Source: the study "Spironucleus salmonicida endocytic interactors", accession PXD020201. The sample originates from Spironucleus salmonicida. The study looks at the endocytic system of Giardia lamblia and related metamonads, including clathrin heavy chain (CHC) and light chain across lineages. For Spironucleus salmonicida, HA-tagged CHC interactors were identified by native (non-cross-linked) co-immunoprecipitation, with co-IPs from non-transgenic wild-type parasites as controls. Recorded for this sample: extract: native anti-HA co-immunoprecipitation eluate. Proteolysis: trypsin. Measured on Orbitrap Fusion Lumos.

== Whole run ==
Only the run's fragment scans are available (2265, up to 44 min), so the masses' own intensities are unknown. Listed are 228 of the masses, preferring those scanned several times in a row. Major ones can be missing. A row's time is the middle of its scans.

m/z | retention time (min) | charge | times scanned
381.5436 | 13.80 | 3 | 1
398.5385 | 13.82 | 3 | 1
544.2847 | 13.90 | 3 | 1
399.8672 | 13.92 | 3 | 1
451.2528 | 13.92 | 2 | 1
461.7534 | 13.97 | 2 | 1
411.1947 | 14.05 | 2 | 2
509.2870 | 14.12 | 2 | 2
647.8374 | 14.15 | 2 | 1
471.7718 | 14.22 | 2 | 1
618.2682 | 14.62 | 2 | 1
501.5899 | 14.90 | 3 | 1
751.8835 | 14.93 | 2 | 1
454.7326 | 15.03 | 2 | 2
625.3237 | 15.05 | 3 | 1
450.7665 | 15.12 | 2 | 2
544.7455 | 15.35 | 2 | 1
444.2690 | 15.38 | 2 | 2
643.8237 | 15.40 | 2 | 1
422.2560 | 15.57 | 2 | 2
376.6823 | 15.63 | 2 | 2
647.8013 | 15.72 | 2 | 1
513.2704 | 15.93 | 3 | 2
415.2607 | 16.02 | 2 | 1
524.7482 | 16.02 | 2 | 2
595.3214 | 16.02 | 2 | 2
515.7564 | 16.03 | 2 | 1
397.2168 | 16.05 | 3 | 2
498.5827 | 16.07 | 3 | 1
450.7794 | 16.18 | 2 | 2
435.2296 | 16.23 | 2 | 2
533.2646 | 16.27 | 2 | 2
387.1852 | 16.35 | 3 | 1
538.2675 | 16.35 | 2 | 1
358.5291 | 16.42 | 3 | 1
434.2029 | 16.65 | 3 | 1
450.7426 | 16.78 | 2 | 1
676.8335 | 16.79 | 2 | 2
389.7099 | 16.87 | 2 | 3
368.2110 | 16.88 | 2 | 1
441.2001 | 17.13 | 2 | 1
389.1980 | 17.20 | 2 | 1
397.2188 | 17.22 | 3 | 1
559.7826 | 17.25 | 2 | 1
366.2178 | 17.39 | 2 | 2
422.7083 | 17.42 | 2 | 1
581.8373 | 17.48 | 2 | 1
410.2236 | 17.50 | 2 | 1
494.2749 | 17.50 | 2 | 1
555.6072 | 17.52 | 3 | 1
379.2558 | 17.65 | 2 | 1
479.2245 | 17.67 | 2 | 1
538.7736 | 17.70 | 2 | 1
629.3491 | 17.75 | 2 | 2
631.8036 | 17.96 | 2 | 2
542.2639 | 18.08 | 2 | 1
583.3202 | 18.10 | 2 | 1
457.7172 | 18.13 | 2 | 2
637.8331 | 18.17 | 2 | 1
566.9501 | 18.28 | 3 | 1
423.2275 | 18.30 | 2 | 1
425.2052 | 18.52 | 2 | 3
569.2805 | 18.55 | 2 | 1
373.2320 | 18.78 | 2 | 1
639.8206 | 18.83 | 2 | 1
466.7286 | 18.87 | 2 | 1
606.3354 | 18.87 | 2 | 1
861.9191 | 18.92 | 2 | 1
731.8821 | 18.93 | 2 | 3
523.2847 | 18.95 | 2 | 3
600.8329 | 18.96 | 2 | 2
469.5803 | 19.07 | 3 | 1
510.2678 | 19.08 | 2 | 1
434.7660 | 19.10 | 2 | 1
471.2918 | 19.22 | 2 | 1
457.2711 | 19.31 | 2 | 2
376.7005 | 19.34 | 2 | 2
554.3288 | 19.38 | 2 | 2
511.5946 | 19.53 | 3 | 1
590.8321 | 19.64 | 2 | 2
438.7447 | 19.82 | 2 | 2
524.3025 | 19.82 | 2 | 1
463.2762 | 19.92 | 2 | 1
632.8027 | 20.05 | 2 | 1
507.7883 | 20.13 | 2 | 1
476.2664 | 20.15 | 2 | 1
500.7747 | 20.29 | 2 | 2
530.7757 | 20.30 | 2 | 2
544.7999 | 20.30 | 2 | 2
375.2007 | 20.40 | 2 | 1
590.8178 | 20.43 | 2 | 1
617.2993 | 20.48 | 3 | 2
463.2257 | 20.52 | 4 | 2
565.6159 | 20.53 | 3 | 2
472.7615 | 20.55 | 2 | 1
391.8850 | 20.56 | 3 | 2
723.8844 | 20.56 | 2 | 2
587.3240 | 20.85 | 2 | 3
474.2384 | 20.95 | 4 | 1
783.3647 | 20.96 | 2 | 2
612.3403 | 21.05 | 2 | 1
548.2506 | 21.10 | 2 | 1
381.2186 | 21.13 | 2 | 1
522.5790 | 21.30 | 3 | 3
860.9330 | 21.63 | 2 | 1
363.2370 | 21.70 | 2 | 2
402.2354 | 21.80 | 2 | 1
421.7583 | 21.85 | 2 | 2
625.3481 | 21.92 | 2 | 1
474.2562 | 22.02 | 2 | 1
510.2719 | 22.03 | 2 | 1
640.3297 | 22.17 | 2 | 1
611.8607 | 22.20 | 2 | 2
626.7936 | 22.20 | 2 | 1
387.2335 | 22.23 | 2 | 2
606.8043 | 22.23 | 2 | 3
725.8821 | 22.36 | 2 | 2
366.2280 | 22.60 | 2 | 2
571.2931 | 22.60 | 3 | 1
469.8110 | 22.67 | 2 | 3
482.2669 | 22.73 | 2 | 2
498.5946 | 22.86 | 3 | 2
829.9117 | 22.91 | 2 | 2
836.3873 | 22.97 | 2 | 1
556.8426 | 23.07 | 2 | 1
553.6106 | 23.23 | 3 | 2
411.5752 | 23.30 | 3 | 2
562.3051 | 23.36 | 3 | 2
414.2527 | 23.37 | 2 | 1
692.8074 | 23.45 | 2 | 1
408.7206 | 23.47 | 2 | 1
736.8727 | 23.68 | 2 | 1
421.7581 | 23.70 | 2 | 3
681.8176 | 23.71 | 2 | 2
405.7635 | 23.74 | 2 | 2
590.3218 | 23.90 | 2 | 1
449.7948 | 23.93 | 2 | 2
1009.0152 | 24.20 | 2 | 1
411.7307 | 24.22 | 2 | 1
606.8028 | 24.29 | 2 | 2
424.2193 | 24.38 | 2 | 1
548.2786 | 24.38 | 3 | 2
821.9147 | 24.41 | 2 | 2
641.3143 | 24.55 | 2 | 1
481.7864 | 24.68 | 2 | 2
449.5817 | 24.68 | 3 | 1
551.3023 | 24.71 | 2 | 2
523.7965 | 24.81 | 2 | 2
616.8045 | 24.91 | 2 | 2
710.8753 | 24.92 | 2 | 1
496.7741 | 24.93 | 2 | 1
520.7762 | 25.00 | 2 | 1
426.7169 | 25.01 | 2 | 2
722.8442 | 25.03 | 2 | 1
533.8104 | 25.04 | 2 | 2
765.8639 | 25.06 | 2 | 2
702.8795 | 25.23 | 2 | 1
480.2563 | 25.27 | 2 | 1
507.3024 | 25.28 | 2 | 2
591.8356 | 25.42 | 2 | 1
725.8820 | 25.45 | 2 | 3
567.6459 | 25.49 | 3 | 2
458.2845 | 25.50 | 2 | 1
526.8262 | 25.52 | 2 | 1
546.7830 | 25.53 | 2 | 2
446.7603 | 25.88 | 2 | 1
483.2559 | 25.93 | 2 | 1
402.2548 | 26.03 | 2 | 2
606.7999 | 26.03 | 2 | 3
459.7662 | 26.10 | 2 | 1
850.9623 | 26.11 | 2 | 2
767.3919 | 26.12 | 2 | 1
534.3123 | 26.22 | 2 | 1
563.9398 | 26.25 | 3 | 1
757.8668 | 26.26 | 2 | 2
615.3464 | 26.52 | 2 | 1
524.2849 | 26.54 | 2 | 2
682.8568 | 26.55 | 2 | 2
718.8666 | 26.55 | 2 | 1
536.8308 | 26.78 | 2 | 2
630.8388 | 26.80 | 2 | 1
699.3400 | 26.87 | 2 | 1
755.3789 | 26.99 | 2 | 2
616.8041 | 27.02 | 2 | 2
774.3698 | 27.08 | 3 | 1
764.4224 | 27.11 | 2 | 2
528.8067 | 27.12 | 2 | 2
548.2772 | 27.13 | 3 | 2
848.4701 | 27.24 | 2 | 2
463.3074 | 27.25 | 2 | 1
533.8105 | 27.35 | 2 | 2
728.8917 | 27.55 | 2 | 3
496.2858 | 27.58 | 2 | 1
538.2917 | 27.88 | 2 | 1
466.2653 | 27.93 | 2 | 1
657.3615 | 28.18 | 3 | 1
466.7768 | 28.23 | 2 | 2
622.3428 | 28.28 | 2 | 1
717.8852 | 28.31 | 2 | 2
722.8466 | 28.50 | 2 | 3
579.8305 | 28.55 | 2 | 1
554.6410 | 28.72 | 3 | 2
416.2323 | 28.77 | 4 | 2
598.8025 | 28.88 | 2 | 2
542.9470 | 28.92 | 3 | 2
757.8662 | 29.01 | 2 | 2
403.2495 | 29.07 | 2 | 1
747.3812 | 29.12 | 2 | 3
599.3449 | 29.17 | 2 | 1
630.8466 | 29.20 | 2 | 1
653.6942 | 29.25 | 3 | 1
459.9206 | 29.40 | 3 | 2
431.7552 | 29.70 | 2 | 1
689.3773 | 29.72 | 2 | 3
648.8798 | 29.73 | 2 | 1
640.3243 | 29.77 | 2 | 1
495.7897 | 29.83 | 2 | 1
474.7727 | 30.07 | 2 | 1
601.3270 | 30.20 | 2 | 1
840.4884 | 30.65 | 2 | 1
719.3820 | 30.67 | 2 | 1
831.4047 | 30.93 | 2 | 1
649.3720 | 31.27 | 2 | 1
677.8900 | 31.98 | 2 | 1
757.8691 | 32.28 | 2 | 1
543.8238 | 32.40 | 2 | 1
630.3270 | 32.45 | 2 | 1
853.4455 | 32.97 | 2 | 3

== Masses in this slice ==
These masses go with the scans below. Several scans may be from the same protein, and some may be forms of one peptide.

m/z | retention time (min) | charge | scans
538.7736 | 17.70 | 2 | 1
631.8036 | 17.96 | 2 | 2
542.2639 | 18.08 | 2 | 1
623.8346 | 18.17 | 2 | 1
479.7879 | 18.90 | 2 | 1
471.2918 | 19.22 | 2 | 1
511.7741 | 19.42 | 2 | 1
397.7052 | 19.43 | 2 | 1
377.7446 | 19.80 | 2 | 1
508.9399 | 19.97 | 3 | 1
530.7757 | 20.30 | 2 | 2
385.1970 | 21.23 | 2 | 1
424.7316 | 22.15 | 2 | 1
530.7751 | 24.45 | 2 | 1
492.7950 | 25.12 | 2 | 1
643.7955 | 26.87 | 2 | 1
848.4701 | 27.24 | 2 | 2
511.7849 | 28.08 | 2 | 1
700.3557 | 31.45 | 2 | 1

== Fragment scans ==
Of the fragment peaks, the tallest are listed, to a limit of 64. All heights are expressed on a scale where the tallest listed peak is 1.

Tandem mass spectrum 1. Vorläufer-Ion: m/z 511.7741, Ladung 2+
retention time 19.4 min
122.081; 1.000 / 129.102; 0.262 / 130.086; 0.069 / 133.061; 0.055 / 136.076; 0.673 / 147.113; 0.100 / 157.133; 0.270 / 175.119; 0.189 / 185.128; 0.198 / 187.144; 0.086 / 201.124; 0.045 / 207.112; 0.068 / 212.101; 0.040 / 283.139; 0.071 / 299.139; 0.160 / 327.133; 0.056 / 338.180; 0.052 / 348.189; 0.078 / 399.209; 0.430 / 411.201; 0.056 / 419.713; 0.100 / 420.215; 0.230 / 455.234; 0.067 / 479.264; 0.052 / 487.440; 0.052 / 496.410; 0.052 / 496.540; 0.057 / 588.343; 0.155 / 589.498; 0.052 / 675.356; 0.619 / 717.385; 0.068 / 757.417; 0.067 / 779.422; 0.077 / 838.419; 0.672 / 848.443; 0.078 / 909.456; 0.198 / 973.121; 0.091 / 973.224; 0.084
ID: LAYYIHSR, probability 0.99
Assignments: 175.119 = y1 +R, 399.209 = y3 +HS, 675.356 = y5 +YI, 338.180 = y5++, 838.419 = y6 +Y, 419.713 = y6++, 909.456 = y7 +A, 455.234 = y7++, 185.128 = b2 +LA, 348.189 = b3 +Y, 411.201 = y6-NH3++, 157.133 = a2, 299.139 = internal YY-CO, 327.133 = internal YY, 136.076 = imm(Y)

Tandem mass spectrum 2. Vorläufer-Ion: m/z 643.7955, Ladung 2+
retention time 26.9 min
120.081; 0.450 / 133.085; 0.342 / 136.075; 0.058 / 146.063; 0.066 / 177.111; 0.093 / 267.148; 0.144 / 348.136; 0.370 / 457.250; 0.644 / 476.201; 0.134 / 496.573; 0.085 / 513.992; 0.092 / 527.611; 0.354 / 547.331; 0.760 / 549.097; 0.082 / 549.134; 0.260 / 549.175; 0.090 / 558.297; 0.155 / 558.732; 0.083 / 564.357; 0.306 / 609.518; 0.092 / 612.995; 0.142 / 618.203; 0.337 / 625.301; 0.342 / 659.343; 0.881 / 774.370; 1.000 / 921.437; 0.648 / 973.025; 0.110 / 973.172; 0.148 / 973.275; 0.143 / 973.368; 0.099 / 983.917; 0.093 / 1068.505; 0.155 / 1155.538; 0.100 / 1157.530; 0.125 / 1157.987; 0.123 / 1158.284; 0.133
ID: MSFFDTTPQGR, probability 0.99
Assignments: 457.250 = y4, 558.297 = y5 +T, 659.343 = y6 +T, 774.370 = y7 +D, 921.437 = y8 +F, 1068.505 = y9 +F, 1155.538 = y10 +S, 348.136 = b3-H2O, 120.081 = imm(F)

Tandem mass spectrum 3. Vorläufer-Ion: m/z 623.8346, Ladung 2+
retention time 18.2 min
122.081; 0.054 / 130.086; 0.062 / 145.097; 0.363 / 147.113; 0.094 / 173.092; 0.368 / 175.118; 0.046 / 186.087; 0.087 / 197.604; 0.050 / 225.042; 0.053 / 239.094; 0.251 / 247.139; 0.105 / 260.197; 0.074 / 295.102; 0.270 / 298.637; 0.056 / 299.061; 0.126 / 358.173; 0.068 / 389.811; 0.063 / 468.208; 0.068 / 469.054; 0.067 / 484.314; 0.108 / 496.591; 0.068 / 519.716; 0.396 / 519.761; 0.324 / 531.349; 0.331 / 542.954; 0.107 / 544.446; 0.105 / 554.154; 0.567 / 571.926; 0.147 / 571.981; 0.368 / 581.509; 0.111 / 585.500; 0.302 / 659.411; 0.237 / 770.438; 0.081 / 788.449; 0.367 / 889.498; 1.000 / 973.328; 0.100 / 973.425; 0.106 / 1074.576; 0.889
ID: TAGQTEQGTLIK, probability 0.99
Assignments: 147.113 = y1 +K, 260.197 = y2 +I, 531.349 = y5 +GTL, 659.411 = y6 +Q, 788.449 = y7 +E, 889.498 = y8 +T, 1074.576 = y10 +GQ, 173.092 = b2 +TA, 358.173 = b4 +GQ, 130.086 = y1-NH3, 770.438 = y7-H2O, 145.097 = a2, 186.087 = internal GQ

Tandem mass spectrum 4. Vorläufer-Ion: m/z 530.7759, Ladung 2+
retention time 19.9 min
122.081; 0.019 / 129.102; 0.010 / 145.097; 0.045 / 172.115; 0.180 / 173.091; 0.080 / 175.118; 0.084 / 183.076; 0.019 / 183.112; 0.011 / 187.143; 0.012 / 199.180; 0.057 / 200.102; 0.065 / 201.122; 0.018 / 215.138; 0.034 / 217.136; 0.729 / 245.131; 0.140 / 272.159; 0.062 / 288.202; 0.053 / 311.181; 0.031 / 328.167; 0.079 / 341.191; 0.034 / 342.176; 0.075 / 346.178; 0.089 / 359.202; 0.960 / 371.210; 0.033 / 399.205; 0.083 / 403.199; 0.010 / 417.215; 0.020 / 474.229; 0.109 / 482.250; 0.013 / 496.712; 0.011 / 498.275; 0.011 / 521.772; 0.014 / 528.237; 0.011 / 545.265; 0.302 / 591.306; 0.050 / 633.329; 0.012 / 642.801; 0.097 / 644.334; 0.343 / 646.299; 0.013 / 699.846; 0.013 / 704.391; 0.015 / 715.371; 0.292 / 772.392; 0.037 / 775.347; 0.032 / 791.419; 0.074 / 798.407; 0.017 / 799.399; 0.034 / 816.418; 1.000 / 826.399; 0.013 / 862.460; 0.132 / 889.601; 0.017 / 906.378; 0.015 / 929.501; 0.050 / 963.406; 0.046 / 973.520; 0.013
ID: MITAVADPSR, probability 0.99
Assignments: 175.118 = y1 +R, 359.202 = y3 +PS, 474.229 = y4 +D, 545.265 = y5 +A, 644.334 = y6 +V, 715.371 = y7 +A, 816.418 = y8 +T, 929.501 = y9 +I, 245.131 = b2 +MI, 346.178 = b3 +T, 417.215 = b4 +A, 799.399 = b8, 341.191 = y3-H2O, 342.176 = y3-NH3, 528.237 = y5-NH3, 798.407 = y8-H2O, 328.167 = b3-H2O, 399.205 = b4-H2O, 498.275 = b5-H2O, 217.136 = a2, 521.772 = p-H2O++, 145.097 = internal TA-CO, 173.091 = internal TA, 187.143 = internal IT-CO, 215.138 = internal IT, 272.159 = internal TAV
Probable second peptide in the scan: AQASISTDLR [z=2] - 200.102 = b2, 288.202 = y2, 591.306 = y5, 704.391 = y6, 791.419 = y7, 862.460 = y8

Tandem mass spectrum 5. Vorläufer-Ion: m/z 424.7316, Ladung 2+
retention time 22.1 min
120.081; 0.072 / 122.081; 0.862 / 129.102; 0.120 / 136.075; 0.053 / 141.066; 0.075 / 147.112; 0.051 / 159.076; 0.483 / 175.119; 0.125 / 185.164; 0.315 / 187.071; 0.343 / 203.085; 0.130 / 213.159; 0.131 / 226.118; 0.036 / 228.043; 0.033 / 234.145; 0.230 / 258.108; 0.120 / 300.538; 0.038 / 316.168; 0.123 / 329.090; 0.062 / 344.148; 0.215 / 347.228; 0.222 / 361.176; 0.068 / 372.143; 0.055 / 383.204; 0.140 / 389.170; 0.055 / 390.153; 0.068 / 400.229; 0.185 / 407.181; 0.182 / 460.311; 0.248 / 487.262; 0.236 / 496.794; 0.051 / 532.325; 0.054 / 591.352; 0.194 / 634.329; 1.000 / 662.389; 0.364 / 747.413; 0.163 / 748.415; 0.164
ID: DAAMILSK, probability 0.99
Assignments: 147.112 = y1 +K, 234.145 = y2 +S, 347.228 = y3 +L, 460.311 = y4 +I, 591.352 = y5 +M, 662.389 = y6 +A, 187.071 = b2 +DA, 258.108 = b3 +A, 129.102 = y1-H2O, 159.076 = a2, 316.168 = internal AMI

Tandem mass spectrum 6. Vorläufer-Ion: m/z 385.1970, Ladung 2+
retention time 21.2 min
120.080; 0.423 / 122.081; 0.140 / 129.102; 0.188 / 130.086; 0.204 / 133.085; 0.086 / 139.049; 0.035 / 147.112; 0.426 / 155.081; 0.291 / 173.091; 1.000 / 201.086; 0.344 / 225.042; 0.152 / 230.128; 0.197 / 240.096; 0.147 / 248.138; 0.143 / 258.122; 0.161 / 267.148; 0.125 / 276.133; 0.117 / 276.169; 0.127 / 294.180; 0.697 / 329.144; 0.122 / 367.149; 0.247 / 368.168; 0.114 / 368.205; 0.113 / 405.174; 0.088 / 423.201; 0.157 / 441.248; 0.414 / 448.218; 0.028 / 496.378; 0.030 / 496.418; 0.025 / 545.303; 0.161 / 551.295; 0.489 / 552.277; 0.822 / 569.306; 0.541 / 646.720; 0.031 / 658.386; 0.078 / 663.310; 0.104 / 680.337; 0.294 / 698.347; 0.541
ID: unassigned

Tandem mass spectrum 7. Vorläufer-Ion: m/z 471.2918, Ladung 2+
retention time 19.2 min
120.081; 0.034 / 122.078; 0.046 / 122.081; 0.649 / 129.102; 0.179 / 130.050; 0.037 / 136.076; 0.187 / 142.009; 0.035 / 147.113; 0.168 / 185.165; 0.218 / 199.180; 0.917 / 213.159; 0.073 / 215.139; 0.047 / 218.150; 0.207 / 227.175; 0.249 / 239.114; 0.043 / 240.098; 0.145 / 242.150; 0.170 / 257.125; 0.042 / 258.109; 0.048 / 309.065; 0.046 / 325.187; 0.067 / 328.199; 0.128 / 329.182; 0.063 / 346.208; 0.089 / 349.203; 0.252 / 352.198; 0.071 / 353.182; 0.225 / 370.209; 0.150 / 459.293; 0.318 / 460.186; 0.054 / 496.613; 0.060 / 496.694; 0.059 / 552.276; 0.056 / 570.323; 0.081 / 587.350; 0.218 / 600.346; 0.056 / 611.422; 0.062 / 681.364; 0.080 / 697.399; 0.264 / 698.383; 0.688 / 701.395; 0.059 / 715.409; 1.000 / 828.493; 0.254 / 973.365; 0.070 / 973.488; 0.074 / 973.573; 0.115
ID: LIQQLQAK, probability 0.99
Assignments: 147.113 = y1 +K, 218.150 = y2 +A, 346.208 = y3 +Q, 459.293 = y4 +L, 587.350 = y5 +Q, 715.409 = y6 +Q, 828.493 = y7 +I, 227.175 = b2 +LI, 129.102 = y1-H2O, 328.199 = y3-H2O, 329.182 = y3-NH3, 570.323 = y5-NH3, 698.383 = y6-NH3, 199.180 = a2, 242.150 = internal IQ, 257.125 = internal QQ, 370.209 = internal IQQ

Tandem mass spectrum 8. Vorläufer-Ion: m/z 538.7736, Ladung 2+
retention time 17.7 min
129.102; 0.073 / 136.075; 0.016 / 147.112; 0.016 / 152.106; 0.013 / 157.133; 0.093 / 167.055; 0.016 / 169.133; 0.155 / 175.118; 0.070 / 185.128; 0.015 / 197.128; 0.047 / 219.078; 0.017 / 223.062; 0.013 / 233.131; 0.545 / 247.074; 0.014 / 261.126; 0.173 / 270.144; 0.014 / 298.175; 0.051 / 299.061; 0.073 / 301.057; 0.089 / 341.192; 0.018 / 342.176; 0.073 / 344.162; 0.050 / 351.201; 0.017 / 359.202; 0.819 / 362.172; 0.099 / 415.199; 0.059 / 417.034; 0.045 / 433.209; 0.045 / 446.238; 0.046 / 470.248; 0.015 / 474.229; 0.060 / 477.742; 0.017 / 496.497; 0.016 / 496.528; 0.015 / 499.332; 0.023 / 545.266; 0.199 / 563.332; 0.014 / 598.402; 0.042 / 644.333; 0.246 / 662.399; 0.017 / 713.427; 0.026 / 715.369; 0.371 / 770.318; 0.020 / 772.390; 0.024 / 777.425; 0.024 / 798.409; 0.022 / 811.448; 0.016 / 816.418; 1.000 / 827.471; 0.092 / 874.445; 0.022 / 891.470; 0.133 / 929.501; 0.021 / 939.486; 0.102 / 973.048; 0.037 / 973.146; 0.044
Relative to scan 4, the neutral mass is about 16.00 Da heavier. Shared peaks include scan 4's y1, y3, y4, y5, y6, y7, y8 and y9. Moved by the same mass: that scan's b2 to 261.126, b3 to 362.172, b4 to 433.209.
ID: M[+15.9949]ITAVADPSR, probability 0.99
Assignments: 175.118 = y1 +R, 359.202 = y3 +PS, 474.229 = y4 +D, 545.266 = y5 +A, 644.333 = y6 +V, 715.369 = y7 +A, 816.418 = y8 +T, 929.501 = y9 +I, 261.126 = b2 +M[+15.9949]I, 362.172 = b3 +T, 433.209 = b4 +A, 341.192 = y3-H2O, 342.176 = y3-NH3, 798.409 = y8-H2O, 197.128 = b2-CH4SO, 298.175 = b3-CH4SO, 344.162 = b3-H2O, 415.199 = b4-H2O, 233.131 = a2
Probable second peptide in the scan: AINDVM[+15.9949]KLR [z=2] - 185.128 = b2, 563.332 = y4, 662.399 = y5, 777.425 = y6, 891.470 = y7

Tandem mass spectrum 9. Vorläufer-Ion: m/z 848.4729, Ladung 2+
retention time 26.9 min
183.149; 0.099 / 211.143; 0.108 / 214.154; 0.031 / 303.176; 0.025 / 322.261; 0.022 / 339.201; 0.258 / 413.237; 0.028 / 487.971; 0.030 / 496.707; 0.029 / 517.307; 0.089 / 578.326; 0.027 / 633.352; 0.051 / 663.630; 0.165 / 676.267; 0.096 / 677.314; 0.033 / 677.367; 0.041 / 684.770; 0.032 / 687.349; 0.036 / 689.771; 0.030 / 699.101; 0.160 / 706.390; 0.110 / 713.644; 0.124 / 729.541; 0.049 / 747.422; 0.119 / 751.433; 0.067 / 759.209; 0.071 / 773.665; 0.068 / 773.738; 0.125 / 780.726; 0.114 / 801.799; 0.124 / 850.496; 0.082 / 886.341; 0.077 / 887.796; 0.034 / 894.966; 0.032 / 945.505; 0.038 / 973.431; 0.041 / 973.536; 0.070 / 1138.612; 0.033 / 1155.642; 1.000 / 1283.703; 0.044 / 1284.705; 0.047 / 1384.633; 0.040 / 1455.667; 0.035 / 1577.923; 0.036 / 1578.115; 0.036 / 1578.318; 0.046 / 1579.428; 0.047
ID: TTPLQPLSNNITIQR, probability 0.90
Assignments: 303.176 = y2 +QR, 517.307 = y4 +TI, 945.505 = y8, 1155.642 = y10 +PL, 578.326 = y10++, 1283.703 = y11 +Q, 747.422 = y13++ +PL, 413.237 = b4, 751.433 = b7 +QPL, 1138.612 = y10-NH3, 633.352 = y11-H2O++, 339.201 = internal PLQ, 1284.705 = y11 isotope

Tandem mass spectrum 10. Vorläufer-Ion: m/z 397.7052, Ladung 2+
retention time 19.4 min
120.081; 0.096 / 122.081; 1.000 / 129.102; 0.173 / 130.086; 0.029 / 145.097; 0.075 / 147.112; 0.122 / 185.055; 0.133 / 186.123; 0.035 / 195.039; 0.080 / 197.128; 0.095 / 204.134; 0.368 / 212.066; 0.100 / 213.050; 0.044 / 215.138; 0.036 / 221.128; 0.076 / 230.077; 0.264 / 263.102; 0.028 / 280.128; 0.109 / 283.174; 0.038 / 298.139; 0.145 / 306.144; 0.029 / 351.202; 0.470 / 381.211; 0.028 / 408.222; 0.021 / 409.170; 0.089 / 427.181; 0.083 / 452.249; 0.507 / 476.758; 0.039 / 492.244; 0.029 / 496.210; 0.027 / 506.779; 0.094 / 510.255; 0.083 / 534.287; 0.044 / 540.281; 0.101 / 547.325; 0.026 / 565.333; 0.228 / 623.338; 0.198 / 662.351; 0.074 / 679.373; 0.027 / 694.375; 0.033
ID: DNITFGK, probability 0.99
Assignments: 147.112 = y1 +K, 204.134 = y2 +G, 351.202 = y3 +F, 452.249 = y4 +T, 565.333 = y5 +I, 679.373 = y6 +N, 230.077 = b2 +DN, 129.102 = y1-H2O, 130.086 = y1-NH3, 186.123 = y2-H2O, 547.325 = y5-H2O, 662.351 = y6-NH3, 212.066 = b2-H2O, 213.050 = b2-NH3, 427.181 = b4-NH3, 197.128 = internal IT-H2O, 215.138 = internal IT, 306.144 = internal TFG, 120.081 = imm(F)

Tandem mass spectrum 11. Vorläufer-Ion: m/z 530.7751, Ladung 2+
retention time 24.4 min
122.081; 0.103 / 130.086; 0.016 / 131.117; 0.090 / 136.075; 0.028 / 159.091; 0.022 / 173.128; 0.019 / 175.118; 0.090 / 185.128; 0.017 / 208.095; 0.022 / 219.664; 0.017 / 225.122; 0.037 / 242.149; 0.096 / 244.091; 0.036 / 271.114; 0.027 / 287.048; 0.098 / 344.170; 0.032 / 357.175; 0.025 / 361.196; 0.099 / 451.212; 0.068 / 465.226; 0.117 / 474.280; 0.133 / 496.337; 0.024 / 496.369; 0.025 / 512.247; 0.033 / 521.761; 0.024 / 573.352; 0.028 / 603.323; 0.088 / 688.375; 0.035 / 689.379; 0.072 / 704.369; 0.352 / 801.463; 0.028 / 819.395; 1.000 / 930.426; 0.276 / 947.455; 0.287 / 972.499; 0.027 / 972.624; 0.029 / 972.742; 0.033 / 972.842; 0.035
ID: IQDTELWR, probability 0.99
Assignments: 175.118 = y1 +R, 361.196 = y2 +W, 474.280 = y3 +L, 603.323 = y4 +E, 704.369 = y5 +T, 819.395 = y6 +D, 947.455 = y7 +Q, 242.149 = b2 +IQ, 357.175 = b3 +D, 344.170 = y2-NH3, 930.426 = y7-NH3, 465.226 = y7-H2O++, 225.122 = b2-NH3, 244.091 = internal QD, 159.091 = imm(W)

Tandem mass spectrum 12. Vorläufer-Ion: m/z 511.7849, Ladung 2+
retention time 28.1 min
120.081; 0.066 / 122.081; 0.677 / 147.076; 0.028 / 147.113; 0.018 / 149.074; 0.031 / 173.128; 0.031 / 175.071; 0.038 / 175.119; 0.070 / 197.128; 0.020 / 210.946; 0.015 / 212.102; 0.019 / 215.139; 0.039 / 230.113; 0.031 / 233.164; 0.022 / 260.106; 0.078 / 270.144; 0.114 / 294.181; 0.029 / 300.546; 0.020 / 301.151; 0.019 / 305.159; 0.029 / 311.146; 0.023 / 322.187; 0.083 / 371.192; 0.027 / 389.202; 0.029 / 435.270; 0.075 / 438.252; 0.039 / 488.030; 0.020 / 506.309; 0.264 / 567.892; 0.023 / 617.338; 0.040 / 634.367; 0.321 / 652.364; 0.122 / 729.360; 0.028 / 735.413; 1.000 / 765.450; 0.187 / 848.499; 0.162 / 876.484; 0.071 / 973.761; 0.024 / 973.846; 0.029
ID: SSITQALFR, probability 0.99
Assignments: 175.119 = y1 +R, 322.187 = y2 +F, 435.270 = y3 +L, 506.309 = y4 +A, 634.367 = y5 +Q, 735.413 = y6 +T, 848.499 = y7 +I, 175.071 = b2 +SS, 389.202 = b4 +IT, 305.159 = y2-NH3, 617.338 = y5-NH3, 270.144 = b3-H2O, 371.192 = b4-H2O, 147.076 = a2, 197.128 = internal IT-H2O, 212.102 = internal TQ-H2O, 215.139 = internal IT, 230.113 = internal TQ, 301.151 = internal TQA, 120.081 = imm(F)

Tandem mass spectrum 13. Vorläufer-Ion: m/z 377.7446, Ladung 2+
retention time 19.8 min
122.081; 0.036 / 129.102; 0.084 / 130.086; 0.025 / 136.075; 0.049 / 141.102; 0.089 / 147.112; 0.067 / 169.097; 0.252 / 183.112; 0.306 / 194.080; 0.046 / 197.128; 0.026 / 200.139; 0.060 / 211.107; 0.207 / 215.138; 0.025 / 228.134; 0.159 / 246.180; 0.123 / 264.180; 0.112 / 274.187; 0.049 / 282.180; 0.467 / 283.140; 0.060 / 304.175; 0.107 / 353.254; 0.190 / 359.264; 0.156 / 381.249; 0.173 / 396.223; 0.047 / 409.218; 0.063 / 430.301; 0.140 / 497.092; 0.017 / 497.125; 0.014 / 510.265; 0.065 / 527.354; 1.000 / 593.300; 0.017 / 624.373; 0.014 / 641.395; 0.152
ID: LNPALVK, probability 0.99
Assignments: 147.112 = y1 +K, 246.180 = y2 +V, 359.264 = y3 +L, 430.301 = y4 +A, 527.354 = y5 +P, 264.180 = y5++, 641.395 = y6 +N, 228.134 = b2 +LN, 396.223 = b4 +PA, 129.102 = y1-H2O, 130.086 = y1-NH3, 624.373 = y6-NH3, 211.107 = b2-NH3, 200.139 = a2, 141.102 = internal PA-CO, 169.097 = internal PA, 282.180 = internal PAL, 283.140 = internal NPA, 381.249 = internal PALV

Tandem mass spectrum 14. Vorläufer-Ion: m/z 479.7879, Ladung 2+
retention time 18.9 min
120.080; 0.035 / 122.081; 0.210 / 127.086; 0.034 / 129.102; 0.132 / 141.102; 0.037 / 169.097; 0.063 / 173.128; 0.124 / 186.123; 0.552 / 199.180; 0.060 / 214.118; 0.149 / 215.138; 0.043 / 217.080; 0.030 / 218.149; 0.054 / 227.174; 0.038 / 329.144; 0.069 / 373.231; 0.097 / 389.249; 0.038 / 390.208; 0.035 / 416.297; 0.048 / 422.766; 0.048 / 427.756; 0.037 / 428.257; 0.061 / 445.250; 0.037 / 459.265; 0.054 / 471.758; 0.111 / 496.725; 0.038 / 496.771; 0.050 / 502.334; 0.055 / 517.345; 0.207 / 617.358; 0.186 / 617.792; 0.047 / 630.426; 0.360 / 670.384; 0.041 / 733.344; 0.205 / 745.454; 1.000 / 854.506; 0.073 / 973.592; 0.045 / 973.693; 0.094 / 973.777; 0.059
ID: NVDLTIRK, probability 0.99
Assignments: 416.297 = y3 +IRK, 517.345 = y4 +T, 630.426 = y5 +L, 745.454 = y6 +D, 373.231 = y6++, 422.766 = y7++ +V, 214.118 = b2 +NV, 329.144 = b3 +D, 129.102 = y1-H2O, 186.123 = a2, 215.138 = internal LT

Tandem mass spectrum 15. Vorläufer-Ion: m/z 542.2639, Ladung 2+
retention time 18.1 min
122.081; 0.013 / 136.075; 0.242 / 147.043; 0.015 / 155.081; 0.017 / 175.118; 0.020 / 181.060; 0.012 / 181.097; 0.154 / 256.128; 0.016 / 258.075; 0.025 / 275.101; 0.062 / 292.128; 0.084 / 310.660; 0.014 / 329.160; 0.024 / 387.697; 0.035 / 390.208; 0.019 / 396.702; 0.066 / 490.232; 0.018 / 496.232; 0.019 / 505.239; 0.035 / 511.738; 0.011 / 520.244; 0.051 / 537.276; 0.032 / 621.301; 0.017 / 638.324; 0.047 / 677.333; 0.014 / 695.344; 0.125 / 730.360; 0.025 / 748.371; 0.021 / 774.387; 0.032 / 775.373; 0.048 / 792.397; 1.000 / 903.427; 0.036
ID: YQPGTFTNR, probability 0.99
Assignments: 175.118 = y1 +R, 390.208 = y3 +TN, 537.276 = y4 +F, 638.324 = y5 +T, 695.344 = y6 +G, 792.397 = y7 +P, 396.702 = y7++, 292.128 = b2 +YQ, 520.244 = y4-NH3, 621.301 = y5-NH3, 310.660 = y5-H2O++, 677.333 = y6-H2O, 774.387 = y7-H2O, 775.373 = y7-NH3, 387.697 = y7-H2O++, 903.427 = y8-NH3, 275.101 = b2-NH3, 155.081 = internal PG, 256.128 = internal PGT, 136.075 = imm(Y)

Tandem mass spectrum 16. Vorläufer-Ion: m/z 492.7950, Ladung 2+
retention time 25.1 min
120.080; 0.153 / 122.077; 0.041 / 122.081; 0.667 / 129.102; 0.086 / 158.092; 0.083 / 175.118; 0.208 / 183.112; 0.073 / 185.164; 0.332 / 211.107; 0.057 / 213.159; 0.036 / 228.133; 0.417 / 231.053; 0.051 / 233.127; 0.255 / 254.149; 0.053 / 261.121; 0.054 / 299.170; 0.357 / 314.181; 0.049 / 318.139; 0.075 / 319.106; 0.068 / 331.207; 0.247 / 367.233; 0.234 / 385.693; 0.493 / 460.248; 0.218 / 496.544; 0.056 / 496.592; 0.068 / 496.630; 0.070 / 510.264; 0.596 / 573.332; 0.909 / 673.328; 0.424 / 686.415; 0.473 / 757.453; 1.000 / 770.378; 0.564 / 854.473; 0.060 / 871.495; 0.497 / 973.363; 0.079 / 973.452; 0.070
ID: INAILEGVR, probability 0.99
Assignments: 175.118 = y1 +R, 331.207 = y3 +GV, 460.248 = y4 +E, 573.332 = y5 +L, 686.415 = y6 +I, 757.453 = y7 +A, 871.495 = y8 +N, 228.133 = b2 +IN, 299.170 = b3 +A, 158.092 = y1-NH3, 314.181 = y3-NH3, 854.473 = y8-NH3, 211.107 = b2-NH3

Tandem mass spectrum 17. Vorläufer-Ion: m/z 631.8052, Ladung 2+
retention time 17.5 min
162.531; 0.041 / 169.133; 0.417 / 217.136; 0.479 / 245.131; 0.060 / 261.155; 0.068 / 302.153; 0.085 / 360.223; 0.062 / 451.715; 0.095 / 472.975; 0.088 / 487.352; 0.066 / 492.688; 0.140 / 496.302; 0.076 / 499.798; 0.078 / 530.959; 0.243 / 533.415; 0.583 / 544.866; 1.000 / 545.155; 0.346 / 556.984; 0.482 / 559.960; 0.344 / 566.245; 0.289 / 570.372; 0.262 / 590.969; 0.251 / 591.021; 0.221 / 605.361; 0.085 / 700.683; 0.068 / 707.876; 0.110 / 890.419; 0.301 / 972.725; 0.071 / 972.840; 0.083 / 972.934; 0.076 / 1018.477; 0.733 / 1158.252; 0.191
ID: IMGAGDQTEVGGK, probability 0.90
Assignments: 261.155 = y3 +GGK, 360.223 = y4 +V, 890.419 = y9, 1018.477 = y11 +GA, 245.131 = b2 +IM, 302.153 = b3 +G, 217.136 = a2

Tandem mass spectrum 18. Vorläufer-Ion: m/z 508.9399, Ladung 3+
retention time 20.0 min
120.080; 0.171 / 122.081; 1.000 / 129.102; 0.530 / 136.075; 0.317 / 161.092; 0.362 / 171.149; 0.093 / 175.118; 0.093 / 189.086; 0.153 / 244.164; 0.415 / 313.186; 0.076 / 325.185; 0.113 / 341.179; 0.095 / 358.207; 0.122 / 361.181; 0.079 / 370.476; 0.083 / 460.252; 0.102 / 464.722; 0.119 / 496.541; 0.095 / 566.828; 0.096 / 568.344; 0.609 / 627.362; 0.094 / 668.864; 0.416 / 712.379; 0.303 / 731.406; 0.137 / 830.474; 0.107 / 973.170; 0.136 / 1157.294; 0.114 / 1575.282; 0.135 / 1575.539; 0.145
ID: TSGYTGKVYPINPK, probability 0.99
Assignments: 244.164 = y2 +PK, 358.207 = y3 +N, 568.344 = y5 +PI, 731.406 = y6 +Y, 830.474 = y7 +V, 668.864 = y12++, 712.379 = y13++ +S, 189.086 = b2 +TS, 129.102 = y1-H2O, 341.179 = y3-NH3, 161.092 = a2, 325.185 = internal PIN, 136.075 = imm(Y)

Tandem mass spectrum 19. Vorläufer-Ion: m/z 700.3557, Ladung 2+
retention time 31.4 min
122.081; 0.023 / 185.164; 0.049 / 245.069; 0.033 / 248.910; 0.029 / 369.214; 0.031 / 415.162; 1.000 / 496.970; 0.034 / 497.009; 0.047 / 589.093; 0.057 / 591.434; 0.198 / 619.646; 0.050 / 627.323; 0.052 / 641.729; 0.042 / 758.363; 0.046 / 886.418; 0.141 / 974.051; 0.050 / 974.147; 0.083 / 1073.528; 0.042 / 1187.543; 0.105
ID: VLDSVQMGTFFR, probability 0.90
Assignments: 627.323 = y5, 758.363 = y6 +M, 886.418 = y7 +Q, 1187.543 = y10 +DSV, 185.164 = a2

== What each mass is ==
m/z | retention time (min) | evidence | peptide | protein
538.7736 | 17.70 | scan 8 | M[+15.9949]ITAVADPSR | Small ribosomal subunit protein uS2 (V6LCN2)
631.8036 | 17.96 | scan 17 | IMGAGDQTEVGGK | Multidrug resistance-associated protein (V6LSR8)
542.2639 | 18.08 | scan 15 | YQPGTFTNR | Small ribosomal subunit protein uS2 (V6LCN2)
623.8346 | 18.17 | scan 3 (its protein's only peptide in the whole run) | TAGQTEQGTLIK | Cation-transporting ATPase (V6LEI0) (rests on one peptide)
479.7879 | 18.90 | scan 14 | NVDLTIRK | Uncharacterized protein (A0A9P8RZJ7)
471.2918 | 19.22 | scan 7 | LIQQLQAK | Uncharacterized protein (A0A9P8RZJ7)
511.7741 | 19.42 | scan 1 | LAYYIHSR | Small ribosomal subunit protein uS2 (V6LCN2)
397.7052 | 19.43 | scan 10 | DNITFGK | Multidrug resistance-associated protein (V6LSR8)
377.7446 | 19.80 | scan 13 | LNPALVK | Large ribosomal subunit protein uL4 (V6LLG6)
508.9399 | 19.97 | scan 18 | TSGYTGKVYPINPK | Acetyl-CoA synthetase (K7R1J6)
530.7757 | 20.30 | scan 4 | MITAVADPSR | Small ribosomal subunit protein uS2 (V6LCN2)
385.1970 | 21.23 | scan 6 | unknown | -
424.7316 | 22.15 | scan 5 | DAAMILSK | Large ribosomal subunit protein uL4 (V6LLG6)
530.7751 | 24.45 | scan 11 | IQDTELWR | Multidrug resistance-associated protein (V6LSR8)
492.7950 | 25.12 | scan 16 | INAILEGVR | Acetyl-CoA synthetase (K7R1J6)
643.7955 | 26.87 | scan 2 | MSFFDTTPQGR | Multidrug resistance-associated protein (V6LSR8)
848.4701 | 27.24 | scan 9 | TTPLQPLSNNITIQR | Uncharacterized protein (A0A9P8RZJ7)
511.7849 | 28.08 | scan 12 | SSITQALFR | Multidrug resistance-associated protein (V6LSR8)
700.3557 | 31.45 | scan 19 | VLDSVQMGTFFR | Multidrug resistance-associated protein (V6LSR8)

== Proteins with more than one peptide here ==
- Scans 1, 4, 8 and 15: 3 peptides of Small ribosomal subunit protein uS2 (SS50377_18542, V6LCN2). These scans cover residues 29-36, 59-68 and 98-106 of its 226 residues.
- Scans 2, 10, 11, 12, 17 and 19: 6 peptides of Multidrug resistance-associated protein (SS50377_16376, V6LSR8). These scans cover residues 653-659, 681-693, 1013-1023, 1288-1296 and 1361-1380 of its 1514 residues.
- Scans 5 and 13: 2 peptides of Large ribosomal subunit protein uL4 (SS50377_18866, V6LLG6). These scans cover residues 153-160 and 306-312 of its 312 residues.
- Scans 7, 9 and 14: 3 peptides of Uncharacterized protein (SS50377_22391, A0A9P8RZJ7). These scans cover residues 25-39, 53-60 and 318-325 of its 954 residues.
- Scans 16 and 18: 2 peptides of Acetyl-CoA synthetase (SS50377_17557, K7R1J6). These scans cover residues 35-48 and 654-662 of its 713 residues.